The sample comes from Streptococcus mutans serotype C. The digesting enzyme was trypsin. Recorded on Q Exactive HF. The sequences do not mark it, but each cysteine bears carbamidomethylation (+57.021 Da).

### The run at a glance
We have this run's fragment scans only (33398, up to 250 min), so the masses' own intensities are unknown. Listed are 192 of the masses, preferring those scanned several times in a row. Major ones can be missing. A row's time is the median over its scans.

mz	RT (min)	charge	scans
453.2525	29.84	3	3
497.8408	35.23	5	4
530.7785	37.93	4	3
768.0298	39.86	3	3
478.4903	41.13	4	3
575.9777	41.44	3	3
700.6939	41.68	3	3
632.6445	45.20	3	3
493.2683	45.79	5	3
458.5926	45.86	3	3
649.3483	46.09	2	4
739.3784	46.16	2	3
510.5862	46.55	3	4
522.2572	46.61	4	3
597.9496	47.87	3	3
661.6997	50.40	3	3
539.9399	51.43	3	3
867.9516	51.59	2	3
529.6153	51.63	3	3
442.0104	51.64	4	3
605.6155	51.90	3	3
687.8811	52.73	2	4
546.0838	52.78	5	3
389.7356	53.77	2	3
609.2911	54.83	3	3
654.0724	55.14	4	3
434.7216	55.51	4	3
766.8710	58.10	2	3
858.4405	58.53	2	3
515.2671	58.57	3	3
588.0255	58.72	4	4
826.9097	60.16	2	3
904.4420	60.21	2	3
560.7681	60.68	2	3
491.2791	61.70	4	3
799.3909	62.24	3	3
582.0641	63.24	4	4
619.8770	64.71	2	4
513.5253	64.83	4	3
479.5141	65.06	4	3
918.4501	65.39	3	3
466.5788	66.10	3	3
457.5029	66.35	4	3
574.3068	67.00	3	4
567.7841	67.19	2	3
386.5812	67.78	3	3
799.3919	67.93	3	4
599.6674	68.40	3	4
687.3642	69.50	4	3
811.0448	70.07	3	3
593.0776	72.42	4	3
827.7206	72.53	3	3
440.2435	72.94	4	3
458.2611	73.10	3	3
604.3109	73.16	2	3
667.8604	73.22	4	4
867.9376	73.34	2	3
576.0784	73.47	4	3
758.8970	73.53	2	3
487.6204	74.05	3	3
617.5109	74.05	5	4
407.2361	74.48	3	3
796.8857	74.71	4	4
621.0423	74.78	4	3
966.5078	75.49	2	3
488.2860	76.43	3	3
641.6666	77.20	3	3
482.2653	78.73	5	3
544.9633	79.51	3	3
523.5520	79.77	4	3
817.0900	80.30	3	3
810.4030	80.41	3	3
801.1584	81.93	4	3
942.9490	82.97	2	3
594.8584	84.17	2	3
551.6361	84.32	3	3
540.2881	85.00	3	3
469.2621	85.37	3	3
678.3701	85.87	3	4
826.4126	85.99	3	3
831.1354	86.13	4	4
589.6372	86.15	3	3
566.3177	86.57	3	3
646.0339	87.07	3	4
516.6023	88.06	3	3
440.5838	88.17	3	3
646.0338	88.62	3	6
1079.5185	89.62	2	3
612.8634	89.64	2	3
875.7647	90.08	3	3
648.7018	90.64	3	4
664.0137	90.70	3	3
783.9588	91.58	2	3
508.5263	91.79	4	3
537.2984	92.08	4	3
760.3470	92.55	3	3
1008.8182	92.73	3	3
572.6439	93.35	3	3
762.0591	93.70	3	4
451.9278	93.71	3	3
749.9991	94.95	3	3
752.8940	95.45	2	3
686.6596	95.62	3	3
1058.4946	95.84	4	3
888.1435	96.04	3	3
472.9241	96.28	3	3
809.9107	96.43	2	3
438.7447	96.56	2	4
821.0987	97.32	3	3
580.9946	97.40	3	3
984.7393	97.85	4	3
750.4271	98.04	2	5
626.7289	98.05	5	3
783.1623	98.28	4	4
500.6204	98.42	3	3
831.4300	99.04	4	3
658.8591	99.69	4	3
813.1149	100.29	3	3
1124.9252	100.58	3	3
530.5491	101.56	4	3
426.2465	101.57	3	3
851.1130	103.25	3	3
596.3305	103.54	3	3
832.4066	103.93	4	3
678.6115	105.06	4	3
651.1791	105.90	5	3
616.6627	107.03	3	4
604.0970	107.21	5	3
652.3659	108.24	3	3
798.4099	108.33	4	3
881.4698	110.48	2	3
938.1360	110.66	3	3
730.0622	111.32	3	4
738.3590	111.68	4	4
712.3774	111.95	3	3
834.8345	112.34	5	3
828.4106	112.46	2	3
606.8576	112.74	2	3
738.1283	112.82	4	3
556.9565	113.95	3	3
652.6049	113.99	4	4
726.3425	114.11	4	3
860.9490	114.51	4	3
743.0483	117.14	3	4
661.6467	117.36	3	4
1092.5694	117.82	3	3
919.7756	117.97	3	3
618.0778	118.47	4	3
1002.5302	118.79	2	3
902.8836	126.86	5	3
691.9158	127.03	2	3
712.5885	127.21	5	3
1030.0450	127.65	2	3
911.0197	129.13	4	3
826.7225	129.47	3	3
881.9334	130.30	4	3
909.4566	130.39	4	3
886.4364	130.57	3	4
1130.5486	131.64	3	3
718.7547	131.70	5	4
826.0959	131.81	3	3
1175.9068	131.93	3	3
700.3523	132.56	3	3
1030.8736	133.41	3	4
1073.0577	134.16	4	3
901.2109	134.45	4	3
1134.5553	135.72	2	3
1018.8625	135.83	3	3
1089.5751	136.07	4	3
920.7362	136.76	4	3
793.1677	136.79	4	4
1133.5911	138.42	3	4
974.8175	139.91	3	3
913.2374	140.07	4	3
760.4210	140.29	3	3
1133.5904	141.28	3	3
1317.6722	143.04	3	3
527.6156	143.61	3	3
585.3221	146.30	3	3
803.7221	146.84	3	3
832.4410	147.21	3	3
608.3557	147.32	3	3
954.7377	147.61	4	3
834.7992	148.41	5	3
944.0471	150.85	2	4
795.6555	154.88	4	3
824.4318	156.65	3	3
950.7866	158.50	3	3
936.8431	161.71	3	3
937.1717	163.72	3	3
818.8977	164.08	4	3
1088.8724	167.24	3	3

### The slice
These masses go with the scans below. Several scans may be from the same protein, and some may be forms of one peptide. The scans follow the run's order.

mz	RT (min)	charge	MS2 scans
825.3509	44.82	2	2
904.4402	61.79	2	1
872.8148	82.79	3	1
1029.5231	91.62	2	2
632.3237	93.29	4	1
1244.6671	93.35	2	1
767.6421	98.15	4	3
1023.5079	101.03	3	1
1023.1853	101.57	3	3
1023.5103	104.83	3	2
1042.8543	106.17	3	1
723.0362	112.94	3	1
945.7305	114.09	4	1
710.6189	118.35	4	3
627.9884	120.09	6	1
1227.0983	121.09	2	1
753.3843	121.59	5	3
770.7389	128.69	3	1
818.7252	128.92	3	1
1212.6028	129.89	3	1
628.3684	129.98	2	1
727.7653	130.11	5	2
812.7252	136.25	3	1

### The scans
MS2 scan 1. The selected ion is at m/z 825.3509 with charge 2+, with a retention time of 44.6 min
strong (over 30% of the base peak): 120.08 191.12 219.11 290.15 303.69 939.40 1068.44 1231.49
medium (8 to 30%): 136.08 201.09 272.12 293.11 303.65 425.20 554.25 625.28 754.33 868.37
What it could be:
#1 FAAEYEANEAEYDK 0.99
Source protein: Fructose-bisphosphate aldolase (fbaA, Q8DWG0)
Annotated peaks: 425.20 = y3, 554.25 = y4, 625.28 = y5, 754.33 = y6, 868.37 = y7, 939.40 = y8, 1068.44 = y9, 1231.49 = y10, 219.11 = b2, 290.15 = b3, 191.12 = a2, 201.09 = internal AE, 272.12 = internal AAE, 293.11 = internal EY, 120.08 = immonium F, 136.08 = immonium Y

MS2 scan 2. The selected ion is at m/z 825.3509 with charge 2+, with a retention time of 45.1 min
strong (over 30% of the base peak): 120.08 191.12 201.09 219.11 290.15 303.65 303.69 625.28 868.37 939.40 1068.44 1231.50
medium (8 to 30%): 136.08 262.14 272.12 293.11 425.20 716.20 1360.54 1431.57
The same precursor as scan 1. The peaks in common include scan 1's b2, b3, y3, y5, y7, y8, y9 and y10.
What it could be:
#1 FAAEYEANEAEYDK 0.99
Source protein: Fructose-bisphosphate aldolase (fbaA, Q8DWG0)
Annotated peaks: 262.14 = y2, 425.20 = y3, 625.28 = y5, 868.37 = y7, 939.40 = y8, 1068.44 = y9, 1231.50 = y10, 1360.54 = y11, 1431.57 = y12, 219.11 = b2, 290.15 = b3, 191.12 = a2, 201.09 = internal AE, 272.12 = internal AAE, 293.11 = internal EY, 120.08 = immonium F, 136.08 = immonium Y

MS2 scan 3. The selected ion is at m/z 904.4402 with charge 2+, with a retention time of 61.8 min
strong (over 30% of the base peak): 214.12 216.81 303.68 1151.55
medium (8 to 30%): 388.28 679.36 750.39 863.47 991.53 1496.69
What it could be:
#1 VNVNTECQIAFANATR 0.90
Source protein: Fructose-bisphosphate aldolase (fbaA, Q8DWG0)
Annotated peaks: 679.36 = y6, 750.39 = y7, 863.47 = y8, 991.53 = y9, 1151.55 = y10, 214.12 = b2

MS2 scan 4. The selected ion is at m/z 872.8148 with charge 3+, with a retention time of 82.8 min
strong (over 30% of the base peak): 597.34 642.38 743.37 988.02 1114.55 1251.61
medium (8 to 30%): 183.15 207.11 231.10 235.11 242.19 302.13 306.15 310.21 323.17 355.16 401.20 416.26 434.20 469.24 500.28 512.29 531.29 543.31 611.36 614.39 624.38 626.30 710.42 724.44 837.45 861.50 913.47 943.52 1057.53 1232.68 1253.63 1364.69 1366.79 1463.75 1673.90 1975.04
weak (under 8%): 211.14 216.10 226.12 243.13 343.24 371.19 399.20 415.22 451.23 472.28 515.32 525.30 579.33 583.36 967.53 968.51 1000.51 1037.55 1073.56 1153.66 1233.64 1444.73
What it could be:
#1 KLTEAVPGFPIVLHGGSGIPDDQIR 0.90
Source protein: Fructose-bisphosphate aldolase (fbaA, Q8DWG0)
Annotated peaks: 416.26 = y3, 531.29 = y4, 743.37 = y6, 913.47 = y8, 1000.51 = y9, 1057.53 = y10, 1114.55 = y11, 1251.61 = y12, 626.30 = y12^2, 1364.69 = y13, 1463.75 = y14, 1673.90 = y16, 837.45 = y16^2, 1975.04 = y19, 988.02 = y19^2, 1037.55 = y20^2, 242.19 = b2, 343.24 = b3, 472.28 = b4, 543.31 = b5, 642.38 = b6, 943.52 = b9, 1153.66 = b11, 525.30 = b5-H2O, 624.38 = b6-H2O, 515.32 = a5, 614.39 = a6, 183.15 = internal PI-CO, 211.14 = internal PI, 231.10 = internal TE, 302.13 = internal TEA, 310.21 = internal PIV, 399.20 = internal PGFP, 401.20 = internal TEAV, 415.22 = internal LTEA, 512.29 = internal PGFPI, 611.36 = internal PGFPIV
Probably mixed in: SFAQPQESTTLESQLEQLPPQQK, 3+, precursor 872.10. Ions: 235.11 = b2, 306.15 = b3, 434.20 = b4, 500.28 = y4, 597.34 = y5, 710.42 = y6

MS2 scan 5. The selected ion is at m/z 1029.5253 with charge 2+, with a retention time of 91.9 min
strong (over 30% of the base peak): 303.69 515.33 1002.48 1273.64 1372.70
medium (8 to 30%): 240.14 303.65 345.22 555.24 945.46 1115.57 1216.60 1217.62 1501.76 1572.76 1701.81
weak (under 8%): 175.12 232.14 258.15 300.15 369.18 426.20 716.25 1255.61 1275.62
What it could be:
#1 GISVEAEVGTIGGEEDGIIGR 0.99
Source protein: Fructose-bisphosphate aldolase (fbaA, Q8DWG0)
Annotated peaks: 175.12 = y1, 232.14 = y2, 345.22 = y3, 515.33 = y5, 945.46 = y9, 1002.48 = y10, 1115.57 = y11, 1216.60 = y12, 1273.64 = y13, 1372.70 = y14, 1501.76 = y15, 1572.76 = y16, 1701.81 = y17, 258.15 = b3, 1255.61 = y13-H2O, 240.14 = b3-H2O, 300.15 = internal VEA

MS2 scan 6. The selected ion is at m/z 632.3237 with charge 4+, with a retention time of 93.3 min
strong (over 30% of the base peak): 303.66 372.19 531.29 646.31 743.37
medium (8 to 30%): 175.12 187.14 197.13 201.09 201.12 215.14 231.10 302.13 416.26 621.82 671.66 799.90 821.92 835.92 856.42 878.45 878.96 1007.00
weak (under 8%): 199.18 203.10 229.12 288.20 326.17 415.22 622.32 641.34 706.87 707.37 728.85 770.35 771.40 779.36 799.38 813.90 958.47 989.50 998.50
What it could be: unknown

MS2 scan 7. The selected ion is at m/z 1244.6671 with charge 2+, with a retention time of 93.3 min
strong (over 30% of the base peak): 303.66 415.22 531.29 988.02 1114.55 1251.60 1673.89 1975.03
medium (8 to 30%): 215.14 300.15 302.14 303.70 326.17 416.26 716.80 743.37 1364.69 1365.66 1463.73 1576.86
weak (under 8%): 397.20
Relative to scan 4, this peptide measures about 128.10 Da lighter. Recurring here: scan 4's y6, y11, y12, y13, y14, y16, y19 and y19^2. Moved by the same mass: scan 4's b3 to 215.14 (b2 here), b5 to 415.22 (b4 here).
What it could be:
#1 LTEAVPGFPIVLHGGSGIPDDQIR 0.99
Source protein: Fructose-bisphosphate aldolase (fbaA, Q8DWG0)
Annotated peaks: 416.26 = y3, 531.29 = y4, 743.37 = y6, 1114.55 = y11, 1251.60 = y12, 1364.69 = y13, 1463.73 = y14, 1576.86 = y15, 1673.89 = y16, 1975.03 = y19, 988.02 = y19^2, 215.14 = b2, 415.22 = b4, 326.17 = b3-H2O, 397.20 = b4-H2O, 300.15 = internal EAV, 302.14 = internal TEA

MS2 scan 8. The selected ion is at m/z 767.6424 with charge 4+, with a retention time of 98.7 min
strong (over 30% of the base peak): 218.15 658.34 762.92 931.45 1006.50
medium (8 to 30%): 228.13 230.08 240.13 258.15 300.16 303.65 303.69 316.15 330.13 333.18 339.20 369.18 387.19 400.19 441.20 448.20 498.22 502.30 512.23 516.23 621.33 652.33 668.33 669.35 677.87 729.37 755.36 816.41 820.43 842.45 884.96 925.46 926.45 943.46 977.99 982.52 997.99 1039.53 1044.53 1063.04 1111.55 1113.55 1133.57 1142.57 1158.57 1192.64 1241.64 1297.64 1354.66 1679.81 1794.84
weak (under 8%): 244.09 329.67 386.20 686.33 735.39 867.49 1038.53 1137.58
What it could be:
#1 GISVEAEVGTIGGEEDGIIGRGELAPIDDAK 0.99
Source protein: Fructose-bisphosphate aldolase (fbaA, Q8DWG0)
Annotated peaks: 218.15 = y2, 333.18 = y3, 448.20 = y4, 658.34 = y6, 329.67 = y6^2, 729.37 = y7, 842.45 = y8, 1241.64 = y12, 621.33 = y12^2, 677.87 = y13^2, 762.92 = y15^2, 820.43 = y16^2, 884.96 = y17^2, 977.99 = y19^2, 652.33 = y19^3, 1006.50 = y20^2, 1063.04 = y21^2, 258.15 = b3, 686.33 = b7, 943.46 = b10, 1113.55 = b23^2, 316.15 = y3-NH3, 669.35 = y13-NH3^2, 997.99 = y20-NH3^2, 1133.57 = y23-NH3^2, 240.13 = b3-H2O, 339.20 = b4-H2O, 668.33 = b7-H2O, 925.46 = b10-H2O, 1038.53 = b11-H2O, 228.13 = internal IGG, 244.09 = internal GGE, 300.16 = internal VEA, 330.13 = internal EAE, 387.19 = internal SVEA, 441.20 = internal PIDD, 512.23 = internal PIDDA, 1039.53 = b11-H2O M+1

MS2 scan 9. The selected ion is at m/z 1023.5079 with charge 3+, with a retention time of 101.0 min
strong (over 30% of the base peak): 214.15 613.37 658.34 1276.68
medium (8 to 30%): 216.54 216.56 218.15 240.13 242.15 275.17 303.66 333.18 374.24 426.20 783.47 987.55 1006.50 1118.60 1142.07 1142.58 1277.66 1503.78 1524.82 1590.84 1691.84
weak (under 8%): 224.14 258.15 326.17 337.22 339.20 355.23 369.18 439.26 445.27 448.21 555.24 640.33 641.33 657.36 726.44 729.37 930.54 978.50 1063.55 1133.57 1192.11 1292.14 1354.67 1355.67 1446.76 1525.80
What it could be: unidentified

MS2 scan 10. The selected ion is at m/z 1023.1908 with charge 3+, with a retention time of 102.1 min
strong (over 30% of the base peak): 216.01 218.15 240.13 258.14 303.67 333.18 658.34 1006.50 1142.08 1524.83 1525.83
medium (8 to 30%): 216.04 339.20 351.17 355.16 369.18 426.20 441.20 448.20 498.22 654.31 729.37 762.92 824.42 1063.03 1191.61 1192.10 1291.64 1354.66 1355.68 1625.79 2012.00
Same neutral mass as scan 8, in a different charge state, but 3 min later. Recurring here: scan 8's y2, y3, y4, y6, y7, y15^2, y20^2 and y21^2.
What it could be:
#1 GISVEAEVGTIGGEEDGIIGRGELAPIDDAK 0.90
Source protein: Fructose-bisphosphate aldolase (fbaA, Q8DWG0)
Annotated peaks: 218.15 = y2, 333.18 = y3, 448.20 = y4, 658.34 = y6, 729.37 = y7, 1524.83 = y15, 762.92 = y15^2, 2012.00 = y20, 1006.50 = y20^2, 1063.03 = y21^2, 1142.08 = y23^2, 1191.61 = y24^2, 1291.64 = y26^2, 258.14 = b3, 240.13 = b3-H2O, 339.20 = b4-H2O, 824.42 = b9-H2O, 441.20 = internal PIDD, 1525.83 = y15 M+1

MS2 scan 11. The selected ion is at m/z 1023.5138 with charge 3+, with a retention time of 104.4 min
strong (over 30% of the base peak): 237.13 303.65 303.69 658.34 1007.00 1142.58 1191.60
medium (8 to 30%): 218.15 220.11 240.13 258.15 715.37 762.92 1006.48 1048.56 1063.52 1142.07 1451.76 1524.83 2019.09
What it could be: unassigned

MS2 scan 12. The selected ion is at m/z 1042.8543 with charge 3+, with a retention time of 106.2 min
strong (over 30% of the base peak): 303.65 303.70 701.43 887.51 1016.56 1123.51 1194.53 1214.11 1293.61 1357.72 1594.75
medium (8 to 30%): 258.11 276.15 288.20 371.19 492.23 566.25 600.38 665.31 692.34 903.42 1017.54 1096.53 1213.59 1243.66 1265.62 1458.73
What it could be:
#1 FVQAARDN[+0.9840]GYAVGGFNTNNLEWTQAILR 0.85
Source protein: Fructose-bisphosphate aldolase (fbaA, Q8DWG0)
Annotated peaks: 288.20 = y2, 600.38 = y5, 701.43 = y6, 887.51 = y7, 1016.56 = y8, 1243.66 = y10, 1357.72 = y11, 903.42 = b8, 1123.51 = b10, 1194.53 = b11, 1293.61 = b12, 1265.62 = a12

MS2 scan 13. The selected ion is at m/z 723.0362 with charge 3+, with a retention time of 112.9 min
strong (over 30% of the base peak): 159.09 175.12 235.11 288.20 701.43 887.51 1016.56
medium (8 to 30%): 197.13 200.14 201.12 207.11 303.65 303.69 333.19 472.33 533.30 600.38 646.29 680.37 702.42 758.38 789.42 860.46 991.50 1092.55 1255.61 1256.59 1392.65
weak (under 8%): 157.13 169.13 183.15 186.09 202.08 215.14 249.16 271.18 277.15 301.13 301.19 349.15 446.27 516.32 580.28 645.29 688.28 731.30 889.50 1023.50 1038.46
Compared with scan 12, the neutral mass is about 959.45 Da lighter. The peaks in common include scan 12's y2, y5, y6, y7 and y8.
What it could be:
#1 YAVGGFNTNNLEWTQAILR 0.99
Source protein: Fructose-bisphosphate aldolase (fbaA, Q8DWG0)
Annotated peaks: 175.12 = y1, 288.20 = y2, 472.33 = y4, 600.38 = y5, 701.43 = y6, 887.51 = y7, 1016.56 = y8, 235.11 = b2, 1038.46 = b10, 271.18 = y2-NH3, 207.11 = a2, 159.09 = immonium W

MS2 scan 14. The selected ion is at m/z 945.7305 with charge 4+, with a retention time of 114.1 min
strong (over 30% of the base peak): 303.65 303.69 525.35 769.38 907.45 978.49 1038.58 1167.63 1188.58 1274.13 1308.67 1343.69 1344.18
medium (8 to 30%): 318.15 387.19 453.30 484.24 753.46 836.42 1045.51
What it could be:
#1 AM[+15.9949]VETGIDFLAAGIGNIHGPYPANWEGLDLDHLKK at M+1 0.50
#2 AM[+15.9949]VETGIDFLAAGIGN[+0.9840]IHGPYPANWEGLDLDHLKK 0.05
A deamidated peptide is hard to tell from a heavier isotope of the unmodified one.
Source protein: Fructose-bisphosphate aldolase (fbaA, Q8DWG0), if the peptide is right
Annotated peaks, taking the likeliest candidate: 525.35 = y4, 753.46 = y6, 1038.58 = y9, 1167.63 = y10, 1045.51 = y18^2, 1343.69 = y25^2, 318.15 = b3, 484.24 = b5-CH4SO

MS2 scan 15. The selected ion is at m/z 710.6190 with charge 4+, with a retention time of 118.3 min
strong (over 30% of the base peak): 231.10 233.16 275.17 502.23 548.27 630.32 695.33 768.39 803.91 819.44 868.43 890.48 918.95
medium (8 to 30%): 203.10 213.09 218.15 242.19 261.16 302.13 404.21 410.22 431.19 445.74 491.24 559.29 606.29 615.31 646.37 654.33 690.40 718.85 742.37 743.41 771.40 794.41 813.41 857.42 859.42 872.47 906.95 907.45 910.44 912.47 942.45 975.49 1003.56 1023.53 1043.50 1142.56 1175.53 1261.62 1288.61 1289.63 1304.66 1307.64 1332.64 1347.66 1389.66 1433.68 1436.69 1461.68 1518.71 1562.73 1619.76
What it could be:
#1 FLKPGFEAITEAVEERIDVFGSEGKA 0.99
Source protein: Fructose-bisphosphate aldolase (fbaA, Q8DWG0)
Annotated peaks: 218.15 = y2, 275.17 = y3, 404.21 = y4, 491.24 = y5, 548.27 = y6, 695.33 = y7, 794.41 = y8, 654.33 = y12^2, 1436.69 = y13, 718.85 = y13^2, 768.39 = y14^2, 803.91 = y15^2, 868.43 = y16^2, 918.95 = y17^2, 975.49 = y18^2, 261.16 = b2, 690.40 = b6, 819.44 = b7, 410.22 = b7^2, 890.48 = b8, 445.74 = b8^2, 1003.56 = b9, 1023.53 = b18^2, 859.42 = y16-H2O^2, 910.44 = y17-NH3^2, 872.47 = b8-H2O, 233.16 = a2, 203.10 = internal TE-CO, 213.09 = internal TE-H2O, 231.10 = internal TE, 242.19 = internal LK, 302.13 = internal TEA, 431.19 = internal PGFE, 502.23 = internal PGFEA, 615.31 = internal PGFEAI

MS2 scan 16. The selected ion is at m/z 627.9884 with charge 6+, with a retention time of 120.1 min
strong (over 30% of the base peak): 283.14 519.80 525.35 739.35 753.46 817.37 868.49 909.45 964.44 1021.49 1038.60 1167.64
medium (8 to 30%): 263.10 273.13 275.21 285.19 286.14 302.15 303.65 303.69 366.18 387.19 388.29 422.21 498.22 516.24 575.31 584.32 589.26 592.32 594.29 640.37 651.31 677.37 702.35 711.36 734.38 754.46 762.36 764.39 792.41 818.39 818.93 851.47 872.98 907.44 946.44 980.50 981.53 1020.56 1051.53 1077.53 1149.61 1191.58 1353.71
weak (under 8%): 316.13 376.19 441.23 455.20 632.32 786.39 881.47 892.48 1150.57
What it could be:
#1 AMVETGIDFLAAGIGNIHGPYPANWEGLDLDHLKK 0.90
Source protein: Fructose-bisphosphate aldolase (fbaA, Q8DWG0)
Annotated peaks: 275.21 = y2, 388.29 = y3, 525.35 = y4, 640.37 = y5, 753.46 = y6, 868.49 = y7, 1038.60 = y9, 519.80 = y9^2, 1167.64 = y10, 584.32 = y10^2, 1353.71 = y11, 677.37 = y11^2, 734.38 = y12^2, 302.15 = b3, 589.26 = b6, 702.35 = b7, 817.37 = b8, 964.44 = b9, 1077.53 = b10, 851.47 = y7-NH3, 1149.61 = y10-H2O, 575.31 = y10-H2O^2, 1150.57 = y20-NH3^2, 946.44 = b9-H2O, 263.10 = internal DF, 283.14 = internal PAN, 286.14 = internal GID, 316.13 = internal WE, 366.18 = internal LDH, 376.19 = internal IDF, 387.19 = internal VETG, 422.21 = internal GNIH, 455.20 = internal HGPY

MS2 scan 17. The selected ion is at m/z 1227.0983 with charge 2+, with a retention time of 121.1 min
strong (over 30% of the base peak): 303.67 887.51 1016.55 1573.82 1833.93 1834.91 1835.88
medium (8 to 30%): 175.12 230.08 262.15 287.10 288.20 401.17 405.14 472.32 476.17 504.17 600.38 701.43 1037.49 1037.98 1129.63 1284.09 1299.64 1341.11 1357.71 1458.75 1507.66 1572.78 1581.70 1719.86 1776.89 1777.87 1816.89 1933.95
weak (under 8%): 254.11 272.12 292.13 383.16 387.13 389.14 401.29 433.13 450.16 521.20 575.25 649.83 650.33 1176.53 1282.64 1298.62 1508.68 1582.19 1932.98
Relative to scan 13, this peptide measures about 286.10 Da heavier. Shared peaks include that scan's y1, y2, y4, y5, y6, y7 and y8. Moved by the same mass: scan 13's b2 to 521.20 (b5 here).
What it could be:
#1 DNGYAVGGFNTNNLEWTQAILR 0.99
Source protein: Fructose-bisphosphate aldolase (fbaA, Q8DWG0)
Annotated peaks: 175.12 = y1, 288.20 = y2, 401.29 = y3, 472.32 = y4, 600.38 = y5, 701.43 = y6, 887.51 = y7, 1016.55 = y8, 1129.63 = y9, 1357.71 = y11, 1458.75 = y12, 1719.86 = y14, 1776.89 = y15, 1833.93 = y16, 1932.98 = y17, 230.08 = b2, 287.10 = b3, 450.16 = b4, 521.20 = b5, 1816.89 = y16-NH3, 433.13 = b4-NH3, 504.17 = b5-NH3, 292.13 = internal GYA

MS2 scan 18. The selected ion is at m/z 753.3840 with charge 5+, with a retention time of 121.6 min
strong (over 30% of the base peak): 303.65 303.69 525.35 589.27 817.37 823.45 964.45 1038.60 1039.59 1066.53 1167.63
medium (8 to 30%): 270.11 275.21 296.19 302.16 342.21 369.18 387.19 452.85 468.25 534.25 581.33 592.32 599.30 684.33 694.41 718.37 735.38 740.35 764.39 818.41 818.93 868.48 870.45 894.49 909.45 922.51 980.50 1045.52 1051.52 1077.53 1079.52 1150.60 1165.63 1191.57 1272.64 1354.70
Same neutral mass as scan 16, in a different charge state. Recurring here: scan 16's b8, b9, b10, y2, y4, y7, y9 and y10.
What it could be:
#1 AMVETGIDFLAAGIGNIHGPYPANWEGLDLDHLKK 0.90
Source protein: Fructose-bisphosphate aldolase (fbaA, Q8DWG0)
Annotated peaks: 275.21 = y2, 525.35 = y4, 868.48 = y7, 1038.60 = y9, 1167.63 = y10, 1045.52 = y18^2, 1272.64 = y23^2, 302.16 = b3, 589.27 = b6, 817.37 = b8, 964.45 = b9, 1077.53 = b10, 1150.60 = y10-NH3, 684.33 = b7-H2O, 342.21 = internal LDL, 387.19 = internal VETG

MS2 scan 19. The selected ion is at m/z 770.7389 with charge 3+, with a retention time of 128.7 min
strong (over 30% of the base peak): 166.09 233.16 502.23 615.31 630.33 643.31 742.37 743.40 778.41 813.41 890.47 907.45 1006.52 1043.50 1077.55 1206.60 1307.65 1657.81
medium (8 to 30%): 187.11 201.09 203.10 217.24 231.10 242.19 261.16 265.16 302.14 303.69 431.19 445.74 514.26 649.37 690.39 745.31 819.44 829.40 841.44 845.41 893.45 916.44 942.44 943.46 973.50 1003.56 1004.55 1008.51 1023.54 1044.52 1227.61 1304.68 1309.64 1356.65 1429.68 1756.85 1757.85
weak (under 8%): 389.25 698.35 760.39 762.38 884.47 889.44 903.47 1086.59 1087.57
Relative to scan 15, the neutral mass is about 529.25 Da lighter. The peaks in common include scan 15's b2, b6, b7, b8, b8^2, b9 and b18^2. Moved by the same mass: that scan's y7 to 166.09 (y1 here), y8 to 265.16 (y2 here), y13 to 907.45 (y7 here).
What it could be:
#1 FLKPGFEAITEAVEERIDVF 0.99
Source protein: Fructose-bisphosphate aldolase (fbaA, Q8DWG0)
Annotated peaks: 166.09 = y1, 265.16 = y2, 649.37 = y5, 778.41 = y6, 907.45 = y7, 1006.52 = y8, 1077.55 = y9, 1206.60 = y10, 1307.65 = y11, 261.16 = b2, 389.25 = b3, 690.39 = b6, 819.44 = b7, 890.47 = b8, 445.74 = b8^2, 1003.56 = b9, 1304.68 = b12, 1023.54 = b18^2, 760.39 = y6-H2O, 889.44 = y7-H2O, 1086.59 = b10-H2O, 1087.57 = b10-NH3, 233.16 = a2, 201.09 = internal EA, 203.10 = internal TE-CO, 231.10 = internal TE, 242.19 = internal LK, 302.14 = internal TEA, 431.19 = internal PGFE, 502.23 = internal PGFEA, 514.26 = internal VEER, 615.31 = internal PGFEAI

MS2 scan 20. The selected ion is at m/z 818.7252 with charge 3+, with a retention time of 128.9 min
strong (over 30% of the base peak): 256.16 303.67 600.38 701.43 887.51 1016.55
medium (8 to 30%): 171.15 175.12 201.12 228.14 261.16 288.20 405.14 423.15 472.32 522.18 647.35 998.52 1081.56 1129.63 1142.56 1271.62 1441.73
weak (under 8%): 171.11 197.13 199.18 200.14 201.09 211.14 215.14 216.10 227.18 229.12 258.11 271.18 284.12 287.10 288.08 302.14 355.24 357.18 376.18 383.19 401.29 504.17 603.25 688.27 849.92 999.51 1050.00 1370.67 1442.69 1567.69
Relative to scan 17, the neutral mass is about 0.97 Da heavier. Recurring here: that scan's y2, y3, y4, y5, y6, y7, y8 and y9.
What it could be:
#1 DN[+0.9840]GYAVGGFNTNNLEWTQAILR 0.95
Source protein: Fructose-bisphosphate aldolase (fbaA, Q8DWG0)
Annotated peaks: 175.12 = y1, 288.20 = y2, 401.29 = y3, 472.32 = y4, 600.38 = y5, 701.43 = y6, 887.51 = y7, 1016.55 = y8, 1129.63 = y9, 288.08 = b3, 522.18 = b5, 271.18 = y2-NH3, 999.51 = y8-NH3, 1441.73 = y12-NH3, 504.17 = b5-H2O, 603.25 = b6-H2O, 171.11 = internal AV, 199.18 = internal IL-CO, 200.14 = internal NL-CO, 216.10 = internal NT, 227.18 = internal IL, 228.14 = internal NL, 357.18 = internal NLE

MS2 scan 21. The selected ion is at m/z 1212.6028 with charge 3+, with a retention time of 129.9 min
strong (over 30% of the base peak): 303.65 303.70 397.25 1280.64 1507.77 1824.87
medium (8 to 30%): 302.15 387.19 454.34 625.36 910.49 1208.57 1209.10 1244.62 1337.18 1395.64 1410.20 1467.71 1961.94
What it could be:
#1 AMVETGIDFLAAGIGN[+0.9840]IHGPYPANWEGLDLDHLK 0.75
Source protein: Fructose-bisphosphate aldolase (fbaA, Q8DWG0), if the peptide is right
Annotated peaks: 397.25 = y3, 625.36 = y5, 910.49 = y8, 1507.77 = y13, 1824.87 = y16, 1961.94 = y17, 1209.10 = y22^2, 1244.62 = y23^2, 1410.20 = y26^2, 1467.71 = y27^2, 302.15 = b3, 1208.57 = y10-NH3, 387.19 = internal VETG

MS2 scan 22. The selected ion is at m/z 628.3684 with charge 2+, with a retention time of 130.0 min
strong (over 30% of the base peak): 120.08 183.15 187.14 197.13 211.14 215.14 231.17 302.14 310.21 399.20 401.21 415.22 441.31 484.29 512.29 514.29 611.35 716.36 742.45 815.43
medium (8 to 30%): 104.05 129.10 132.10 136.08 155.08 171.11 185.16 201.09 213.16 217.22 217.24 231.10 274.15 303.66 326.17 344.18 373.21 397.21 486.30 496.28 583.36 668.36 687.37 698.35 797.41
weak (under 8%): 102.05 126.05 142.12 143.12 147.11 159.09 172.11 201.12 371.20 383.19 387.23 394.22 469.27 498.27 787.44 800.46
Relative to scan 7, this peptide measures about 1232.60 Da lighter. Shared peaks include that scan's b2 and b4. Moved by the same mass: that scan's y16 to 441.31 (y4 here).
What it could be:
#1 LTEAVPGFPIVL 0.99
Source protein: Fructose-bisphosphate aldolase (fbaA, Q8DWG0)
Annotated peaks: 132.10 = y1, 231.17 = y2, 441.31 = y4, 742.45 = y7, 215.14 = b2, 344.18 = b3, 415.22 = b4, 514.29 = b5, 668.36 = b7, 815.43 = b8, 213.16 = y2-H2O, 197.13 = b2-H2O, 326.17 = b3-H2O, 397.21 = b4-H2O, 496.28 = b5-H2O, 797.41 = b8-H2O, 187.14 = a2, 143.12 = internal AV-CO, 155.08 = internal PG, 171.11 = internal AV, 183.15 = internal PI-CO, 201.09 = internal EA, 211.14 = internal PI, 231.10 = internal TE, 310.21 = internal PIV, 399.20 = internal PGFP, 512.29 = internal PGFPI, 611.35 = internal PGFPIV, 102.05 = immonium E, 120.08 = immonium F

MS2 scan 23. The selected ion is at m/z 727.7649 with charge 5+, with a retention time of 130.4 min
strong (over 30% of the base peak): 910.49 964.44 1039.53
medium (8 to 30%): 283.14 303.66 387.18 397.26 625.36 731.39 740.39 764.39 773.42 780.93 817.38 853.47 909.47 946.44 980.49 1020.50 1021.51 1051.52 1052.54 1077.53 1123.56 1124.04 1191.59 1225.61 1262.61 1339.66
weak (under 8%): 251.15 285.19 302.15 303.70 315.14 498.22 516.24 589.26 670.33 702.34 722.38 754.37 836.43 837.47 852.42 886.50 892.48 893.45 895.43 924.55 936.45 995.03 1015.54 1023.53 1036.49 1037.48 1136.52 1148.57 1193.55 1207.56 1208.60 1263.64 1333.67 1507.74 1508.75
Compared with scan 18, this peptide measures about 128.10 Da lighter. Recurring here: scan 18's b3, b6, b8, b9 and b10. Shifted by that mass, divided by the ion's charge: that scan's y4 to 397.26 (y3 here), y7 to 740.39 (y6 here), y9 to 910.49 (y8 here), y10 to 1039.53 (y9 here), y23^2 to 1208.60 (y22^2 here).
What it could be:
#1 AMVETGIDFLAAGIGNIHGPYPANWEGLDLDHLK 0.99
Source protein: Fructose-bisphosphate aldolase (fbaA, Q8DWG0)
Annotated peaks: 397.26 = y3, 625.36 = y5, 740.39 = y6, 853.47 = y7, 910.49 = y8, 1039.53 = y9, 1225.61 = y10, 1339.66 = y11, 670.33 = y11^2, 1507.74 = y13, 754.37 = y13^2, 1123.56 = y20^2, 1208.60 = y22^2, 302.15 = b3, 589.26 = b6, 702.34 = b7, 817.38 = b8, 964.44 = b9, 1077.53 = b10, 1148.57 = b11, 722.38 = y6-H2O, 892.48 = y8-H2O, 946.44 = b9-H2O, 936.45 = a9, 251.15 = internal IH, 387.18 = internal VETG, 1508.75 = y13 M+1

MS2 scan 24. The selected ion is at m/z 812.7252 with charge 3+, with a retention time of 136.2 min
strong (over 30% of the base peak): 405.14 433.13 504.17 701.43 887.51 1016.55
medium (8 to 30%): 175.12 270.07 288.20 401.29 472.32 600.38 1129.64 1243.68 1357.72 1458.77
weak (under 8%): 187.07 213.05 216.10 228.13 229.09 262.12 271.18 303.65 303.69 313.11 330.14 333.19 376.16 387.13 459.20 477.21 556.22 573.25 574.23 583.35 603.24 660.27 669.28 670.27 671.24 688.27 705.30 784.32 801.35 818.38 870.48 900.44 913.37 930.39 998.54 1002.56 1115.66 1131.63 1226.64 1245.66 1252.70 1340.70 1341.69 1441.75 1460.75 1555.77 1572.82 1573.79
Against scan 17, this peptide measures about 17.03 Da lighter. Recurring here: that scan's y4, y5, y6, y7, y8, y9, y11 and y12. Shifted by that mass: scan 17's b2 to 213.05, b3 to 270.07, b4 to 433.13, b5 to 504.17.
What it could be:
#1 DN[-17.0265]GYAVGGFNTNNLEWTQAILR 0.75
Source protein: Fructose-bisphosphate aldolase (fbaA, Q8DWG0), if the peptide is right
Annotated peaks: 175.12 = y1, 288.20 = y2, 401.29 = y3, 472.32 = y4, 600.38 = y5, 701.43 = y6, 887.51 = y7, 1016.55 = y8, 1129.64 = y9, 1243.68 = y10, 1357.72 = y11, 1458.77 = y12, 1572.82 = y13, 213.05 = b2, 270.07 = b3, 433.13 = b4, 504.17 = b5, 603.24 = b6, 660.27 = b7, 271.18 = y2-NH3, 583.35 = y5-NH3, 870.48 = y7-NH3, 998.54 = y8-H2O, 1226.64 = y10-NH3, 1340.70 = y11-NH3, 1441.75 = y12-NH3, 1555.77 = y13-NH3, 405.14 = a4, 216.10 = internal NT, 228.13 = internal NL, 229.09 = internal NN, 262.12 = internal FN, 330.14 = internal NTN, 376.16 = internal GGFN, 477.21 = internal FNTN

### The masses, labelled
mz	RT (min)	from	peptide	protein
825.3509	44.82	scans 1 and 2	FAAEYEANEAEYDK	fbaA
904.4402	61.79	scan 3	VNVNTECQIAFANATR	fbaA
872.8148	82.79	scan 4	KLTEAVPGFPIVLHGGSGIPDDQIR	fbaA
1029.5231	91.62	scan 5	GISVEAEVGTIGGEEDGIIGR	fbaA
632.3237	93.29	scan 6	unknown	-
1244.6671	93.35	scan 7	LTEAVPGFPIVLHGGSGIPDDQIR	fbaA
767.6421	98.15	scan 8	GISVEAEVGTIGGEEDGIIGRGELAPIDDAK	fbaA
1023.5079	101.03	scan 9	unknown	-
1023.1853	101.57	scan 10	GISVEAEVGTIGGEEDGIIGRGELAPIDDAK	fbaA
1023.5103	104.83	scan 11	unknown	-
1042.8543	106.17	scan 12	FVQAARDN[+0.9840]GYAVGGFNTNNLEWTQAILR	fbaA
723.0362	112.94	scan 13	YAVGGFNTNNLEWTQAILR	fbaA
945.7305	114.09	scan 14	AM[+15.9949]VETGIDFLAAGIGNIHGPYPANWEGLDLDHLKK at M+1 (uncertain)	fbaA, if the peptide is right
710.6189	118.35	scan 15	FLKPGFEAITEAVEERIDVFGSEGKA	fbaA
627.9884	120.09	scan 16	AMVETGIDFLAAGIGNIHGPYPANWEGLDLDHLKK	fbaA
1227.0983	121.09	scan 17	DNGYAVGGFNTNNLEWTQAILR	fbaA
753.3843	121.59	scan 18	AMVETGIDFLAAGIGNIHGPYPANWEGLDLDHLKK	fbaA
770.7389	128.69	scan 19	FLKPGFEAITEAVEERIDVF	fbaA
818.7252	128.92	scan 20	DN[+0.9840]GYAVGGFNTNNLEWTQAILR	fbaA
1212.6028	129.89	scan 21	AMVETGIDFLAAGIGN[+0.9840]IHGPYPANWEGLDLDHLK (uncertain)	fbaA, if the peptide is right
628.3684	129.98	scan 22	LTEAVPGFPIVL	fbaA
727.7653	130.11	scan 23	AMVETGIDFLAAGIGNIHGPYPANWEGLDLDHLK	fbaA
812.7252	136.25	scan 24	DN[-17.0265]GYAVGGFNTNNLEWTQAILR (uncertain)	fbaA, if the peptide is right

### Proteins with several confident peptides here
- Scans 1, 2, 3, 4, 5, 7, 8, 10, 12, 13, 15, 16, 17, 18, 19, 20, 22 and 23: 14 peptides of Fructose-bisphosphate aldolase (fbaA, Q8DWG0). These scans cover residues 9-36, 130-219, 229-244, 246-259 and 268-293 of its 293 residues. Scans 14, 21 and 24 may belong here too.